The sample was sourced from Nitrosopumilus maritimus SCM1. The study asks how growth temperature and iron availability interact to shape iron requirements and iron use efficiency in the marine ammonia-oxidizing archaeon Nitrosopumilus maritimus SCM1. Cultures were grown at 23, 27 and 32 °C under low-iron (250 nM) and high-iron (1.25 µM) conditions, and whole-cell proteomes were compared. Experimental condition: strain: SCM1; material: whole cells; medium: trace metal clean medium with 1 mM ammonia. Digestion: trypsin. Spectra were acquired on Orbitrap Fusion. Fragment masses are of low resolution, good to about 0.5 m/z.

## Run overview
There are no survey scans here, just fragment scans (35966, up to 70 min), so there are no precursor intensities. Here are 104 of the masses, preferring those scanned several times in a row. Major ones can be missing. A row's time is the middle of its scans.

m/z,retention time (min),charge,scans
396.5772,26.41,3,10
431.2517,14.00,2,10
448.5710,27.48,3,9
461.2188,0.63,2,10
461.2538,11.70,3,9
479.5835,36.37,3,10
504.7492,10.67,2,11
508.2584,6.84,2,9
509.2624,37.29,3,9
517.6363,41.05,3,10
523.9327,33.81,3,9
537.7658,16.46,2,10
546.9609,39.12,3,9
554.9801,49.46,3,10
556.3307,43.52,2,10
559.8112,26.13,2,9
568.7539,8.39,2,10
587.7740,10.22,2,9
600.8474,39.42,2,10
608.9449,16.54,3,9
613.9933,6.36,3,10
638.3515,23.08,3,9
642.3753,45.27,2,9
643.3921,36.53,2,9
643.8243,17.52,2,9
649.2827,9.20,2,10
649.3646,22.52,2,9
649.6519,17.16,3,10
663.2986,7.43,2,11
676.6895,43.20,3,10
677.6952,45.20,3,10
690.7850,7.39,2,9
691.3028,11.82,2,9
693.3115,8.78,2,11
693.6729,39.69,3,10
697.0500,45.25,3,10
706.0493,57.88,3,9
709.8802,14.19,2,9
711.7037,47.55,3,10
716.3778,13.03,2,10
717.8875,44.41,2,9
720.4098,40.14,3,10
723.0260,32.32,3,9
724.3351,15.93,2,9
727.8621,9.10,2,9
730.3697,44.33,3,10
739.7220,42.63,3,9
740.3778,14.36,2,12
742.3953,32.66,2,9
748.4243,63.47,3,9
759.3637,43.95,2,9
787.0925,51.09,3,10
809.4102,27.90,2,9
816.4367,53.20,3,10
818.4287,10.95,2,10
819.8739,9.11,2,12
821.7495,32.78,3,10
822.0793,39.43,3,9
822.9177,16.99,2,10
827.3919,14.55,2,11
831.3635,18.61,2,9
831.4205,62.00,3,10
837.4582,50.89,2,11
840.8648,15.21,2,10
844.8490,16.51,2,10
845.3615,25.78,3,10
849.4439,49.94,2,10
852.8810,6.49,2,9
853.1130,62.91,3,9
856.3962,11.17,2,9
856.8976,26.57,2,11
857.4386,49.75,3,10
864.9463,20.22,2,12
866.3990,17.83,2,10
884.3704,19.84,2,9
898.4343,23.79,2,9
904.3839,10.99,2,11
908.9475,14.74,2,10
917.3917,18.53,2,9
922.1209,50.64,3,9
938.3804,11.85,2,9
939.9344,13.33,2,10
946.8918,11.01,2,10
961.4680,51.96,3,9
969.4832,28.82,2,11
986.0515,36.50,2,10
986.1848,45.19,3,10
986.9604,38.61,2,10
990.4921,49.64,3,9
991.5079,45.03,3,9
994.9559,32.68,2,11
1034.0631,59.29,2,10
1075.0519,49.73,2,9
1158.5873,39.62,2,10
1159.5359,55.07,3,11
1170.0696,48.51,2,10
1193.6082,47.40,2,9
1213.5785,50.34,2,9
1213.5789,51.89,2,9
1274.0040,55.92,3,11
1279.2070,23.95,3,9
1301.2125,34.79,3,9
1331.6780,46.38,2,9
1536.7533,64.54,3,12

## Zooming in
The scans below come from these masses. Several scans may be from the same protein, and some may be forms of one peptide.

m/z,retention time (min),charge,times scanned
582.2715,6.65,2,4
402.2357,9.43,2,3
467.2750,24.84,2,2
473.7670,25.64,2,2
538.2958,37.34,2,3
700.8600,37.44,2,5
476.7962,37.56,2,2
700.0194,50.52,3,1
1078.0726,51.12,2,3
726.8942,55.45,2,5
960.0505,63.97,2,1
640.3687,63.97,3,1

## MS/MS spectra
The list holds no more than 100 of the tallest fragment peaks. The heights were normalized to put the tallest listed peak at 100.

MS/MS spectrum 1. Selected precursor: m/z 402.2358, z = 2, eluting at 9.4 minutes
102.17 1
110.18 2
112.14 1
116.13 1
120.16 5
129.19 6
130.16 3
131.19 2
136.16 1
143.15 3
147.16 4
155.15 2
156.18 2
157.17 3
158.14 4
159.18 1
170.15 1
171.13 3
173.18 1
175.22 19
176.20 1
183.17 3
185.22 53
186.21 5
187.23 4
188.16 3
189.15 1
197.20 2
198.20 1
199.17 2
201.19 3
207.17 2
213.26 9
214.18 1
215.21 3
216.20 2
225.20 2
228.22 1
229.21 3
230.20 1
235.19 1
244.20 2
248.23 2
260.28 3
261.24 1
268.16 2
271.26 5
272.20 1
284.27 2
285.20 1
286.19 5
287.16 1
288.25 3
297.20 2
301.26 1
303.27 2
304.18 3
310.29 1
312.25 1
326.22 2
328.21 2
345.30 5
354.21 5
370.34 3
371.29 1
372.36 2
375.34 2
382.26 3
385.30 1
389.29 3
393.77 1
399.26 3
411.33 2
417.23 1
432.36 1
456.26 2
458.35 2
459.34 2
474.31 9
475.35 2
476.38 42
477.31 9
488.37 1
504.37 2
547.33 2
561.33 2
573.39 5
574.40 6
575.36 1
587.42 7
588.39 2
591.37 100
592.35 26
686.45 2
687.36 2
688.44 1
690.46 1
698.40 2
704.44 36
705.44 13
Shortlist:
#1 VLDSTLR | 99%
Assigned peaks: 175.22 (y1), 288.25 (y2), 389.29 (y3), 476.38 (y4), 591.37 (y5), 704.44 (y6), 213.26 (b2), 328.21 (b3), 157.17 (y1-H2O), 158.14 (y1-NH3), 271.26 (y2-NH3), 372.36 (y3-NH3), 458.35 (y4-H2O), 573.39 (y5-H2O), 574.40 (y5-NH3), 185.22 (a2), 477.31 (y4+i), 575.36 (y5-NH3+i), 592.35 (y5+i), 705.44 (y6+i)

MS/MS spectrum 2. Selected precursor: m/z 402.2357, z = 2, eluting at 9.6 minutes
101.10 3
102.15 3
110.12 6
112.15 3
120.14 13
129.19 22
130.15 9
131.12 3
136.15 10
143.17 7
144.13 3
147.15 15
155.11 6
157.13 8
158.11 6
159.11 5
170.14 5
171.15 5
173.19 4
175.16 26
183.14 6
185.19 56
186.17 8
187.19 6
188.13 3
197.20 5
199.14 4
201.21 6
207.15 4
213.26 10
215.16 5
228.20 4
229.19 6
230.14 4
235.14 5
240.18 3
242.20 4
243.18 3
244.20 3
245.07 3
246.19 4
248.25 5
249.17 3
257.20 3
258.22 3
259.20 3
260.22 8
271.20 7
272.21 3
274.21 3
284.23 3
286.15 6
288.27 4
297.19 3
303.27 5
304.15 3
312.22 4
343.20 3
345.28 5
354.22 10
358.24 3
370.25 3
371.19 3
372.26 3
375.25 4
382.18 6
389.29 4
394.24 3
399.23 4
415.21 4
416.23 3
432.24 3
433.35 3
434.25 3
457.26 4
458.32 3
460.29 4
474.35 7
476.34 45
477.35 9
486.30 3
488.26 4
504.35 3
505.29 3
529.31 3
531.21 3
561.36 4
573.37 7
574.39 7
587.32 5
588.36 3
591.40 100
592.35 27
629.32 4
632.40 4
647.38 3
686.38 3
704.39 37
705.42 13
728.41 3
Same precursor as scan 1 and at about the same time. Recurring here: that scan's b2, y1, y2, y3, y4, y5 and y6.
Shortlist:
#1 VLDSTLR | 99%
Assigned peaks: 175.16 (y1), 288.27 (y2), 389.29 (y3), 476.34 (y4), 591.40 (y5), 704.39 (y6), 213.26 (b2), 415.21 (b4), 629.32 (b6), 157.13 (y1-H2O), 573.37 (y5-H2O), 185.19 (a2), 477.35 (y4+i), 592.35 (y5+i), 705.42 (y6+i)

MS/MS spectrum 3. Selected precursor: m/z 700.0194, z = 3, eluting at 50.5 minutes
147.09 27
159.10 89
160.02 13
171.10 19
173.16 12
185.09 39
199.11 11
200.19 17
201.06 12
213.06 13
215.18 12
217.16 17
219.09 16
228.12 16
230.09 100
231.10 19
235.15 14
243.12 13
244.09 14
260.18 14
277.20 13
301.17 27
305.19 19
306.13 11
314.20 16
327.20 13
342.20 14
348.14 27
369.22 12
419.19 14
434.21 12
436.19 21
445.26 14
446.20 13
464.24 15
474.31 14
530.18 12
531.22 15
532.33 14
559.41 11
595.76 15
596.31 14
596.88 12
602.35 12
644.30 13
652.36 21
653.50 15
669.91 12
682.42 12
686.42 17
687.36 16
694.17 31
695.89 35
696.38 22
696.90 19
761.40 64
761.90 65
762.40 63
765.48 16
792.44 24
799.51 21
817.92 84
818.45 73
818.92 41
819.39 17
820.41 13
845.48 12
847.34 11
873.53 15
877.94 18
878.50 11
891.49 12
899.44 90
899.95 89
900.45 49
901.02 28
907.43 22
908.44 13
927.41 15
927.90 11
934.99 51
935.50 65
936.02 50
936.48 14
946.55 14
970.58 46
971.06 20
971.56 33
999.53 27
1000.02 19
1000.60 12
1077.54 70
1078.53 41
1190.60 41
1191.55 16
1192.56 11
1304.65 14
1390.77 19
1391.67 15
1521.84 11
Shortlist:
#1 TGAAYLMSLLGLDKDDESAK | 99%
Assigned peaks: 147.09 (y1), 305.19 (y3), 434.21 (y4), 792.44 (y7), 907.43 (y8), 1077.54 (y10), 1190.60 (y11), 595.76 (y11^2), 652.36 (y12^2), 1390.77 (y13), 695.89 (y13^2), 1521.84 (y14), 761.40 (y14^2), 817.92 (y15^2), 899.44 (y16^2), 934.99 (y17^2), 970.58 (y18^2), 159.10 (b2), 230.09 (b3), 301.17 (b4), 464.24 (b5), 436.19 (a5), 694.17 (precursor-H2O^3), 1391.67 (y13+i)

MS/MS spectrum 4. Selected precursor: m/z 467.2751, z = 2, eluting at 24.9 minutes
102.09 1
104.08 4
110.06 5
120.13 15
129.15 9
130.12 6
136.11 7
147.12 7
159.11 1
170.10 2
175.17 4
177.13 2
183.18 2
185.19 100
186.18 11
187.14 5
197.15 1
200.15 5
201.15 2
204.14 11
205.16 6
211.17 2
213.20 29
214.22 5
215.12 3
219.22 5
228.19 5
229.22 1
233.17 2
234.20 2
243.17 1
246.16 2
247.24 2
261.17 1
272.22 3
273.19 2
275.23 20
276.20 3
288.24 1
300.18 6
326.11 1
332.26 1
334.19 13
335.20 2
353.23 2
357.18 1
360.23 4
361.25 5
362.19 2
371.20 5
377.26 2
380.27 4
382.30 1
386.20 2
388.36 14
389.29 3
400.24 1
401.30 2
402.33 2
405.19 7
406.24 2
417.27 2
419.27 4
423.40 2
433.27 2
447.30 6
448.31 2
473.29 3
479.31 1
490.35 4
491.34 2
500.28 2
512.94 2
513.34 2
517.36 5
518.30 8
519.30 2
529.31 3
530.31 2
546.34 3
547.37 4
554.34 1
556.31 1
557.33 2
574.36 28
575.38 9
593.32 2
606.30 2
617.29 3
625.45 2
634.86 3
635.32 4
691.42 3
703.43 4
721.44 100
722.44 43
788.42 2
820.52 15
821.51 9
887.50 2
Shortlist:
#1 IVFGELAGK | 99%
Assigned peaks: 147.12 (y1), 204.14 (y2), 275.23 (y3), 388.36 (y4), 517.36 (y5), 574.36 (y6), 721.44 (y7), 361.25 (y7^2), 820.52 (y8), 213.20 (b2), 360.23 (b3), 417.27 (b4), 546.34 (b5), 129.15 (y1-H2O), 557.33 (y6-NH3), 703.43 (y7-H2O), 185.19 (a2), 518.30 (a5), 120.13 (imm(F)), 575.38 (y6+i), 722.44 (y7+i), 821.51 (y8+i)

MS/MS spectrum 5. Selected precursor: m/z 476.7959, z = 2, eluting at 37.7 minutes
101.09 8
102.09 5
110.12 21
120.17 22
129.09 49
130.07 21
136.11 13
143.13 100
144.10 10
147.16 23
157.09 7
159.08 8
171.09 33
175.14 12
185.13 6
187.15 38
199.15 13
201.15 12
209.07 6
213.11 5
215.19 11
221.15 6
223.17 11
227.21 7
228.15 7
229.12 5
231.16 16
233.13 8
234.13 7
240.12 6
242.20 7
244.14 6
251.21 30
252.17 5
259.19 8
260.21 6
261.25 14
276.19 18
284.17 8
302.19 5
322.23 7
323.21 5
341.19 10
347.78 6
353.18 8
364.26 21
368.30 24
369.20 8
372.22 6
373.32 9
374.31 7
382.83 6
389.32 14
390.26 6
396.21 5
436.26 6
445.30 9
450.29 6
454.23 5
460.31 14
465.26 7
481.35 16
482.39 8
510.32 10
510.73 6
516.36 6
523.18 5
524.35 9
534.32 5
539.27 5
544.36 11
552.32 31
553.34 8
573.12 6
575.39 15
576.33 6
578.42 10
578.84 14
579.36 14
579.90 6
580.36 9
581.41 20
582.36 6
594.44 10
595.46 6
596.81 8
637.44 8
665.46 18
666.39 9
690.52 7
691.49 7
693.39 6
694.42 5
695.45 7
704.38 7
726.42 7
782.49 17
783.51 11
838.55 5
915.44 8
Shortlist:
#1 GLSTIIHIV | 99%
Assigned peaks: 231.16 (y2), 368.30 (y3), 481.35 (y4), 594.44 (y5), 695.45 (y6), 782.49 (y7), 171.09 (b2), 240.12 (b3-H2O), 341.19 (b4-H2O), 454.23 (b5-H2O), 704.38 (b7-H2O), 143.13 (a2), 110.12 (imm(H)), 369.20 (y3+i)

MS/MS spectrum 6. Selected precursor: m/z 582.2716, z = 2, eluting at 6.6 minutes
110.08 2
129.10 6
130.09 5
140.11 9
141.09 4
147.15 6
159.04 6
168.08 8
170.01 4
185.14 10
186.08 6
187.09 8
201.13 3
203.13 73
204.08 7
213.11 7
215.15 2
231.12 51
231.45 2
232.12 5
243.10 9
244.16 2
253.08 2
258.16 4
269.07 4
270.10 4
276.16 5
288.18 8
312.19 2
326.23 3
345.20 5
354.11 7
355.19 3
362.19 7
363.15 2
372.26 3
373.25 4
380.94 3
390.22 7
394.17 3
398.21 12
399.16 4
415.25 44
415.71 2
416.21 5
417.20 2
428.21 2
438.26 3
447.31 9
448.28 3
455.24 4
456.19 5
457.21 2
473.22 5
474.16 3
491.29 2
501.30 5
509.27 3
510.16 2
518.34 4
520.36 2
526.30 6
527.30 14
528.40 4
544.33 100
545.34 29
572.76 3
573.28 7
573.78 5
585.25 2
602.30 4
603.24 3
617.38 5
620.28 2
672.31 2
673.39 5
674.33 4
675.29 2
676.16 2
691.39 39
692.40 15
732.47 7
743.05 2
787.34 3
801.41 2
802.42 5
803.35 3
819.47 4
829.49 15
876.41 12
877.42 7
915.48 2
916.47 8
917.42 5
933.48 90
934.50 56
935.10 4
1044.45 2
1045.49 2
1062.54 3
Shortlist:
#1 TEGGQFPGNEK | 99%
Assigned peaks: 147.15 (y1), 276.16 (y2), 390.22 (y3), 447.31 (y4), 544.33 (y5), 691.39 (y6), 819.47 (y7), 876.41 (y8), 933.48 (y9), 1062.54 (y10), 231.12 (b2), 288.18 (b3), 345.20 (b4), 473.22 (b5), 620.28 (b6), 129.10 (y1-H2O), 258.16 (y2-H2O), 372.26 (y3-H2O), 373.25 (y3-NH3), 526.30 (y5-H2O), 527.30 (y5-NH3), 673.39 (y6-H2O), 801.41 (y7-H2O), 802.42 (y7-NH3), 915.48 (y9-H2O), 916.47 (y9-NH3), 1044.45 (y10-H2O), 1045.49 (y10-NH3), 213.11 (b2-H2O), 270.10 (b3-H2O), 455.24 (b5-H2O), 456.19 (b5-NH3), 602.30 (b6-H2O), 203.13 (a2), 448.28 (y4+i), 528.40 (y5-NH3+i), 545.34 (y5+i), 692.40 (y6+i), 803.35 (y7-NH3+i), 877.42 (y8+i), 917.42 (y9-NH3+i), 934.50 (y9+i)

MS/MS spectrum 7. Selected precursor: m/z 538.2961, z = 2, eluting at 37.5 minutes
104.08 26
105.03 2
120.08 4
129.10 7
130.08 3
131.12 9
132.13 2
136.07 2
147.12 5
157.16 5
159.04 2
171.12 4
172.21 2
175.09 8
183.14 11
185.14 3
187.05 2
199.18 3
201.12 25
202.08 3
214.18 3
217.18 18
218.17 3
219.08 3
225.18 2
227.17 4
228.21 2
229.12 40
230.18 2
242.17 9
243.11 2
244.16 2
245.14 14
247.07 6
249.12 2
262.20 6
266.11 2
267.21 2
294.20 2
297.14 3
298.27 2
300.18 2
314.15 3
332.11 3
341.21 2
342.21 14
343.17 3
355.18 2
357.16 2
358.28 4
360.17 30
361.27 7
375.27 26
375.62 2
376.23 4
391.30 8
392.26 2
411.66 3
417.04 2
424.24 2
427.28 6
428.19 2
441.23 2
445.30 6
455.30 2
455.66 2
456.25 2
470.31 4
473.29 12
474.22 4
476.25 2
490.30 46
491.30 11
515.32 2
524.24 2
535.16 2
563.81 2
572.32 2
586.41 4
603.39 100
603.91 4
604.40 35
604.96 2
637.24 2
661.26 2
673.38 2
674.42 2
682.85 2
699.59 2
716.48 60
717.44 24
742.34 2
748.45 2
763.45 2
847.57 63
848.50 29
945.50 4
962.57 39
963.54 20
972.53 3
Shortlist:
#1 LDMLLDLSR | 99%
Assigned peaks: 175.09 (y1), 262.20 (y2), 375.27 (y3), 490.30 (y4), 603.39 (y5), 716.48 (y6), 847.57 (y7), 424.24 (y7^2), 962.57 (y8), 229.12 (b2), 360.17 (b3), 473.29 (b4), 586.41 (b5), 157.16 (y1-H2O), 245.14 (y2-NH3), 358.28 (y3-NH3), 945.50 (y8-NH3), 342.21 (b3-H2O), 201.12 (a2), 332.11 (a3), 445.30 (a4), 673.38 (a6), 104.08 (imm(M)), 361.27 (b3+i), 474.22 (b4+i), 491.30 (y4+i), 717.44 (y6+i), 848.50 (y7+i), 963.54 (y8+i)

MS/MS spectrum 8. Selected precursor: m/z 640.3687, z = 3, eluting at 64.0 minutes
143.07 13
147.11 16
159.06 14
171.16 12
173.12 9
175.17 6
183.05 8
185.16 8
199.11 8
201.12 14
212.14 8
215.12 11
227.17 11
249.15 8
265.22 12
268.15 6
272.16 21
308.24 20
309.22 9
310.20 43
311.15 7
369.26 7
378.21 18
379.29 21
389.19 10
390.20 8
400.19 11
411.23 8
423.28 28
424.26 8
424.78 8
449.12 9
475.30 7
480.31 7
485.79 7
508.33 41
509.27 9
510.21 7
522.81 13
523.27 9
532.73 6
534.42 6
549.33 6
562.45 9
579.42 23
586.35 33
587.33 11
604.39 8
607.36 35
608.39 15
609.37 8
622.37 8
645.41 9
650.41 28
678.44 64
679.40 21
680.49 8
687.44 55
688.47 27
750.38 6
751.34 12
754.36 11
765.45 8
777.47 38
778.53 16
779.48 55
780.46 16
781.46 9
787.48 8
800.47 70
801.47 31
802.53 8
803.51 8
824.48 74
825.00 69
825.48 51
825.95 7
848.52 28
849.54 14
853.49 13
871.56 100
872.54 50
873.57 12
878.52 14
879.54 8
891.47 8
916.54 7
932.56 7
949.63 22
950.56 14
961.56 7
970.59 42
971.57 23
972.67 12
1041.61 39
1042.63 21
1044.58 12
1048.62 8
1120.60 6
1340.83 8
Shortlist:
#1 TGIPPLAEVAVALTYLYK | 99%
Assigned peaks: 147.11 (y1), 310.20 (y2), 423.28 (y3), 212.14 (y3^2), 586.35 (y4), 687.44 (y5), 800.47 (y6), 871.56 (y7), 970.59 (y8), 485.79 (y8^2), 1041.61 (y9), 1340.83 (y12), 824.48 (y15^2), 159.06 (b2), 272.16 (b3), 369.26 (b4), 579.42 (b6), 650.41 (b7), 779.48 (b8), 878.52 (b9), 949.63 (b10), 475.30 (b10^2), 1048.62 (b11), 853.49 (y7-H2O), 622.37 (a7), 424.26 (y3+i), 587.33 (y4+i), 688.47 (y5+i), 780.46 (b8+i), 801.47 (y6+i), 872.54 (y7+i), 879.54 (b9+i), 950.56 (b10+i), 971.57 (y8+i), 1042.63 (y9+i)

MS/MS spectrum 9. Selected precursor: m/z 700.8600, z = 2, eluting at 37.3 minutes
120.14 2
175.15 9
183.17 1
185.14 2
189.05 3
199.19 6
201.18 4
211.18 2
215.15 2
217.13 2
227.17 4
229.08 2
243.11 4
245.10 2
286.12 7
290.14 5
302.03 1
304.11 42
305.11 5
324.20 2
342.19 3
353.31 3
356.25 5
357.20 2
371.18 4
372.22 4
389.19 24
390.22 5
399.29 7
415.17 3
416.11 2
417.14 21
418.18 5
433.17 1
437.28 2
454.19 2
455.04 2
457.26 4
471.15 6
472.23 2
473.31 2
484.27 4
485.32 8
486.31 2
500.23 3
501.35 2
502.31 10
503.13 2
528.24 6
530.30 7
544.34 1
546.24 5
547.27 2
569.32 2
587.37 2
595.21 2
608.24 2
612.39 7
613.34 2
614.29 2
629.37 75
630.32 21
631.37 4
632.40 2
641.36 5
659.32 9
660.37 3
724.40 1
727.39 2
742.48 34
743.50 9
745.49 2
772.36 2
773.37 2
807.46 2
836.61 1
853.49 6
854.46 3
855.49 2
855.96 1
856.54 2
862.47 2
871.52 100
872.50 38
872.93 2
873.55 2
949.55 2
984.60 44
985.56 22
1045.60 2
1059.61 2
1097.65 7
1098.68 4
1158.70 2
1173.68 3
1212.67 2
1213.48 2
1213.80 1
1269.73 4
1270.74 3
Shortlist:
#1 MGDLIEIPLEDR | 99%
Assigned peaks: 175.15 (y1), 290.14 (y2), 629.37 (y5), 742.48 (y6), 871.52 (y7), 984.60 (y8), 1097.65 (y9), 1269.73 (y11), 189.05 (b2), 304.11 (b3), 417.14 (b4), 530.30 (b5), 659.32 (b6), 612.39 (y5-NH3), 853.49 (y7-H2O), 286.12 (b3-H2O), 399.29 (b4-H2O), 641.36 (b6-H2O), 389.19 (a4), 502.31 (a5), 418.18 (b4+i), 613.34 (y5-NH3+i), 630.32 (y5+i), 660.37 (b6+i), 743.50 (y6+i), 872.50 (y7+i), 985.56 (y8+i), 1098.68 (y9+i), 1270.74 (y11+i)

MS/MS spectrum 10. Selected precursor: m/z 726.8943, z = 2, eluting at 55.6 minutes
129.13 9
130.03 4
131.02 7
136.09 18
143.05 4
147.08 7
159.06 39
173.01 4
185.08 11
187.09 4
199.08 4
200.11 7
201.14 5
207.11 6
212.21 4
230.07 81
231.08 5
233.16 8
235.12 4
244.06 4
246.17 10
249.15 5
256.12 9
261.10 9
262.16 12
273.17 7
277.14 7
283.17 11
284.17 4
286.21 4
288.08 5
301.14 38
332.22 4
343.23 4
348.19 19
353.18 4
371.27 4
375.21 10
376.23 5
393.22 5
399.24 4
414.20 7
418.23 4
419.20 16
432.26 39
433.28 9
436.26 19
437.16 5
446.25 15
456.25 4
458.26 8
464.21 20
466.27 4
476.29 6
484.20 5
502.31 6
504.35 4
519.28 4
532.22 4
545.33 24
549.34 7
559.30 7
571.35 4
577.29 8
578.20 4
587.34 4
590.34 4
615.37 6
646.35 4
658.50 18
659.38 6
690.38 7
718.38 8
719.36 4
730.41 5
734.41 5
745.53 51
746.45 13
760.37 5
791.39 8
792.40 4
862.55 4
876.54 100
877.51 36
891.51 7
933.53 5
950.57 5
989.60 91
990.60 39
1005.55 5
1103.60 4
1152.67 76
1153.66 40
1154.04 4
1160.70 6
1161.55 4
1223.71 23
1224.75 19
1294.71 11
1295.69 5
Against scan 3, the neutral mass is about 645.26 Da lighter. The peaks in common include that scan's b2, b3, b4, b5 and y1. Shifted by that mass: scan 3's y8 to 262.16 (y2 here), y10 to 432.26 (y4 here), y11 to 545.33 (y5 here), y13 to 745.53 (y7 here), y14 to 876.54 (y8 here).
Shortlist:
#1 TGAAYLMSLLGLDK | 99%
Assigned peaks: 147.08 (y1), 262.16 (y2), 375.21 (y3), 432.26 (y4), 545.33 (y5), 658.50 (y6), 745.53 (y7), 876.54 (y8), 989.60 (y9), 1152.67 (y10), 1223.71 (y11), 1294.71 (y12), 159.06 (b2), 230.07 (b3), 301.14 (b4), 464.21 (b5), 577.29 (b6), 129.13 (y1-H2O), 244.06 (y2-H2O), 414.20 (y4-H2O), 212.21 (b3-H2O), 283.17 (b4-H2O), 446.25 (b5-H2O), 559.30 (b6-H2O), 690.38 (b7-H2O), 131.02 (a2), 273.17 (a4), 436.26 (a5), 549.34 (a6), 136.09 (imm(Y)), 433.28 (y4+i), 578.20 (b6+i), 659.38 (y6+i), 746.45 (y7+i), 877.51 (y8+i), 990.60 (y9+i), 1153.66 (y10+i), 1224.75 (y11+i), 1295.69 (y12+i)

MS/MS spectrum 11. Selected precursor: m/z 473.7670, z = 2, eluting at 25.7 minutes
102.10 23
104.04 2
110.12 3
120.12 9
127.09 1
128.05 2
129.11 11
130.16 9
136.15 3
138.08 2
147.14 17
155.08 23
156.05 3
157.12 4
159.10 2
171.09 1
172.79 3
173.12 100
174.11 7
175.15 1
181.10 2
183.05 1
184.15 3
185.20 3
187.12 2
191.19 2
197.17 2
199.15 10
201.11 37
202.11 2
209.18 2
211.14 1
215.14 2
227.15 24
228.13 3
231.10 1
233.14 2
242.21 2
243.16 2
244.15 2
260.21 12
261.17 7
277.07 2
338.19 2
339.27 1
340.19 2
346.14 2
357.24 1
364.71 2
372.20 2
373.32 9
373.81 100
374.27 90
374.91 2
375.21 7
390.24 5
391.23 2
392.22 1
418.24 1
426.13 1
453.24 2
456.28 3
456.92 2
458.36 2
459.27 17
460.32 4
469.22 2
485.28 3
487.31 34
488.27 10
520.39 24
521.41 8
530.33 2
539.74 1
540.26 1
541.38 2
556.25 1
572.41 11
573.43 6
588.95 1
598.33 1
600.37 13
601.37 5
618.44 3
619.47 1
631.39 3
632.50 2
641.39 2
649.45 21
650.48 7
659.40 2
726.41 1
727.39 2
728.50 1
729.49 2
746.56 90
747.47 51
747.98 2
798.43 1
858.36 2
Shortlist:
#1 AEPEFLLK | 99%
Assigned peaks: 147.14 (y1), 260.21 (y2), 373.32 (y3), 520.39 (y4), 649.45 (y5), 746.56 (y6), 373.81 (y6^2), 201.11 (b2), 129.11 (y1-H2O), 242.21 (y2-H2O), 631.39 (y5-H2O), 173.12 (a2), 120.12 (imm(F)), 521.41 (y4+i), 650.48 (y5+i), 747.47 (y6+i)

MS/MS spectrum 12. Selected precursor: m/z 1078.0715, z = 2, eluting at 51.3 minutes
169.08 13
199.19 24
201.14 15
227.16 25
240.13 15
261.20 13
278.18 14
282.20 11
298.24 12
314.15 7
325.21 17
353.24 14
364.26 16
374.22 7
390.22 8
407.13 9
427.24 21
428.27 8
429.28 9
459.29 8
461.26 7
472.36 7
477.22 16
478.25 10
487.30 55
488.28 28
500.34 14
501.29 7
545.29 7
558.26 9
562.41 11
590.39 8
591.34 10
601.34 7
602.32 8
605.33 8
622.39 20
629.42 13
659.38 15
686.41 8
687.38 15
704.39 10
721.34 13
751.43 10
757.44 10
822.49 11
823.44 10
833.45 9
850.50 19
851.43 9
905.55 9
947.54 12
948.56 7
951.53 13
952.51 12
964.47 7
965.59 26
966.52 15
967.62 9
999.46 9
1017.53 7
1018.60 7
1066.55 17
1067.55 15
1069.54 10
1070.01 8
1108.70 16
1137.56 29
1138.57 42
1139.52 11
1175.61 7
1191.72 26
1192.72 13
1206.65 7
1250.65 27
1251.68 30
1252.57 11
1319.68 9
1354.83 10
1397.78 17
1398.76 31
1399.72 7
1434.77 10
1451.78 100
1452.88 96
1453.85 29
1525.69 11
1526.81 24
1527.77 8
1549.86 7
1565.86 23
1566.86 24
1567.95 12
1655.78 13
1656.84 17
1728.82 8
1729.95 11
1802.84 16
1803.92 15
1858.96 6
Shortlist:
#1 LIAEYNPYLLDVEFNTLK | 99%
Assigned peaks: 622.39 (y5), 751.43 (y6), 850.50 (y7), 965.59 (y8), 1191.72 (y10), 1354.83 (y11), 1451.78 (y12), 1565.86 (y13), 1728.82 (y14), 227.16 (b2), 298.24 (b3), 427.24 (b4), 590.39 (b5), 704.39 (b6), 964.47 (b8), 605.33 (y5-NH3), 833.45 (y7-NH3), 1434.77 (y12-NH3), 686.41 (b6-H2O), 687.38 (b6-NH3), 199.19 (a2), 562.41 (a5), 947.54 (y8-H2O or b8-NH3), 428.27 (b4+i), 851.43 (y7+i), 966.52 (y8+i), 1192.72 (y10+i), 1452.88 (y12+i), 1566.86 (y13+i), 1729.95 (y14+i)

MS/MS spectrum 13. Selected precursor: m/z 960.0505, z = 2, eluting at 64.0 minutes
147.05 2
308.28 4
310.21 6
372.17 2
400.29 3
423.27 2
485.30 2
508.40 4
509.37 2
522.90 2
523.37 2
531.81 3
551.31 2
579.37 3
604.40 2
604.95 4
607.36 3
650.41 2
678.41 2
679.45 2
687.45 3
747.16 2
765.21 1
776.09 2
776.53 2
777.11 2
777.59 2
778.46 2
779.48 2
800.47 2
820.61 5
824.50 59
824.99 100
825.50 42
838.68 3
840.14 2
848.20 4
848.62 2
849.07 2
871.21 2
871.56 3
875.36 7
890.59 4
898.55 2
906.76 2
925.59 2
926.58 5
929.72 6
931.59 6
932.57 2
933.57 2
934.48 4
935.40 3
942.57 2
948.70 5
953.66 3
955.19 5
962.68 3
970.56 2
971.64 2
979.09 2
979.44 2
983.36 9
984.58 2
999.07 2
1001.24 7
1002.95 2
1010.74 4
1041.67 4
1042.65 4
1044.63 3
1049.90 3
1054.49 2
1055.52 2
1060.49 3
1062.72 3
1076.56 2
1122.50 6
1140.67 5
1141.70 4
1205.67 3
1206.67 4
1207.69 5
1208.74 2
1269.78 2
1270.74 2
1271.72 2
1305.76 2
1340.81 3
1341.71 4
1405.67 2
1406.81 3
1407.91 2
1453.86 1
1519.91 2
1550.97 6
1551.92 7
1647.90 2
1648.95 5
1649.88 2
Same neutral mass as scan 8, at another charge and at about the same time. Recurring here: scan 8's y2, y3, y5, y7, y8, y9, y12 and y15^2.
Shortlist:
#1 TGIPPLAEVAVALTYLYK | 99%
Assigned peaks: 147.05 (y1), 310.21 (y2), 423.27 (y3), 687.45 (y5), 871.56 (y7), 970.56 (y8), 1041.67 (y9), 1140.67 (y10), 1269.78 (y11), 1340.81 (y12), 1550.97 (y14), 1647.90 (y15), 824.50 (y15^2), 579.37 (b6), 650.41 (b7), 953.66 (y8-NH3), 931.59 (b10-H2O), 932.57 (b10-H2O+i), 1141.70 (y10+i), 1551.92 (y14+i)

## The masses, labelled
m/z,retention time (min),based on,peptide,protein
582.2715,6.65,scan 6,TEGGQFPGNEK,aroD
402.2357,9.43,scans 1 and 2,VLDSTLR,Pyruvate carboxyltransferase (A9A1L0)
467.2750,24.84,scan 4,IVFGELAGK,Pyruvate carboxyltransferase (A9A1L0)
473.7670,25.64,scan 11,AEPEFLLK,Pyruvate carboxyltransferase (A9A1L0)
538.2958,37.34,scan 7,LDMLLDLSR,Pyruvate carboxyltransferase (A9A1L0)
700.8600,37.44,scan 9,MGDLIEIPLEDR,Pyruvate carboxyltransferase (A9A1L0)
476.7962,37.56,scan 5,GLSTIIHIV,Uncharacterized protein (A9A180)
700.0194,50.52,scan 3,TGAAYLMSLLGLDKDDESAK,Pyruvate carboxyltransferase (A9A1L0)
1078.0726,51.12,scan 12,LIAEYNPYLLDVEFNTLK,aroD
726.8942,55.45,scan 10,TGAAYLMSLLGLDK,Pyruvate carboxyltransferase (A9A1L0)
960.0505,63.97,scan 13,TGIPPLAEVAVALTYLYK,Pyruvate carboxyltransferase (A9A1L0)
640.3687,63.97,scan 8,TGIPPLAEVAVALTYLYK,Pyruvate carboxyltransferase (A9A1L0)

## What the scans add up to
- Scans 1, 2, 3, 4, 7, 8, 9, 10, 11 and 13: 8 peptides of Pyruvate carboxyltransferase (Nmar_1293, A9A1L0). These scans cover residues 29-35, 163-170, 249-266, 273-281, 335-363 and 374-385 of its 393 residues.
- Scans 6 and 12: 2 peptides of 3-dehydroquinate dehydratase (aroD, A9A234). These scans cover residues 65-75 and 83-100 of its 223 residues.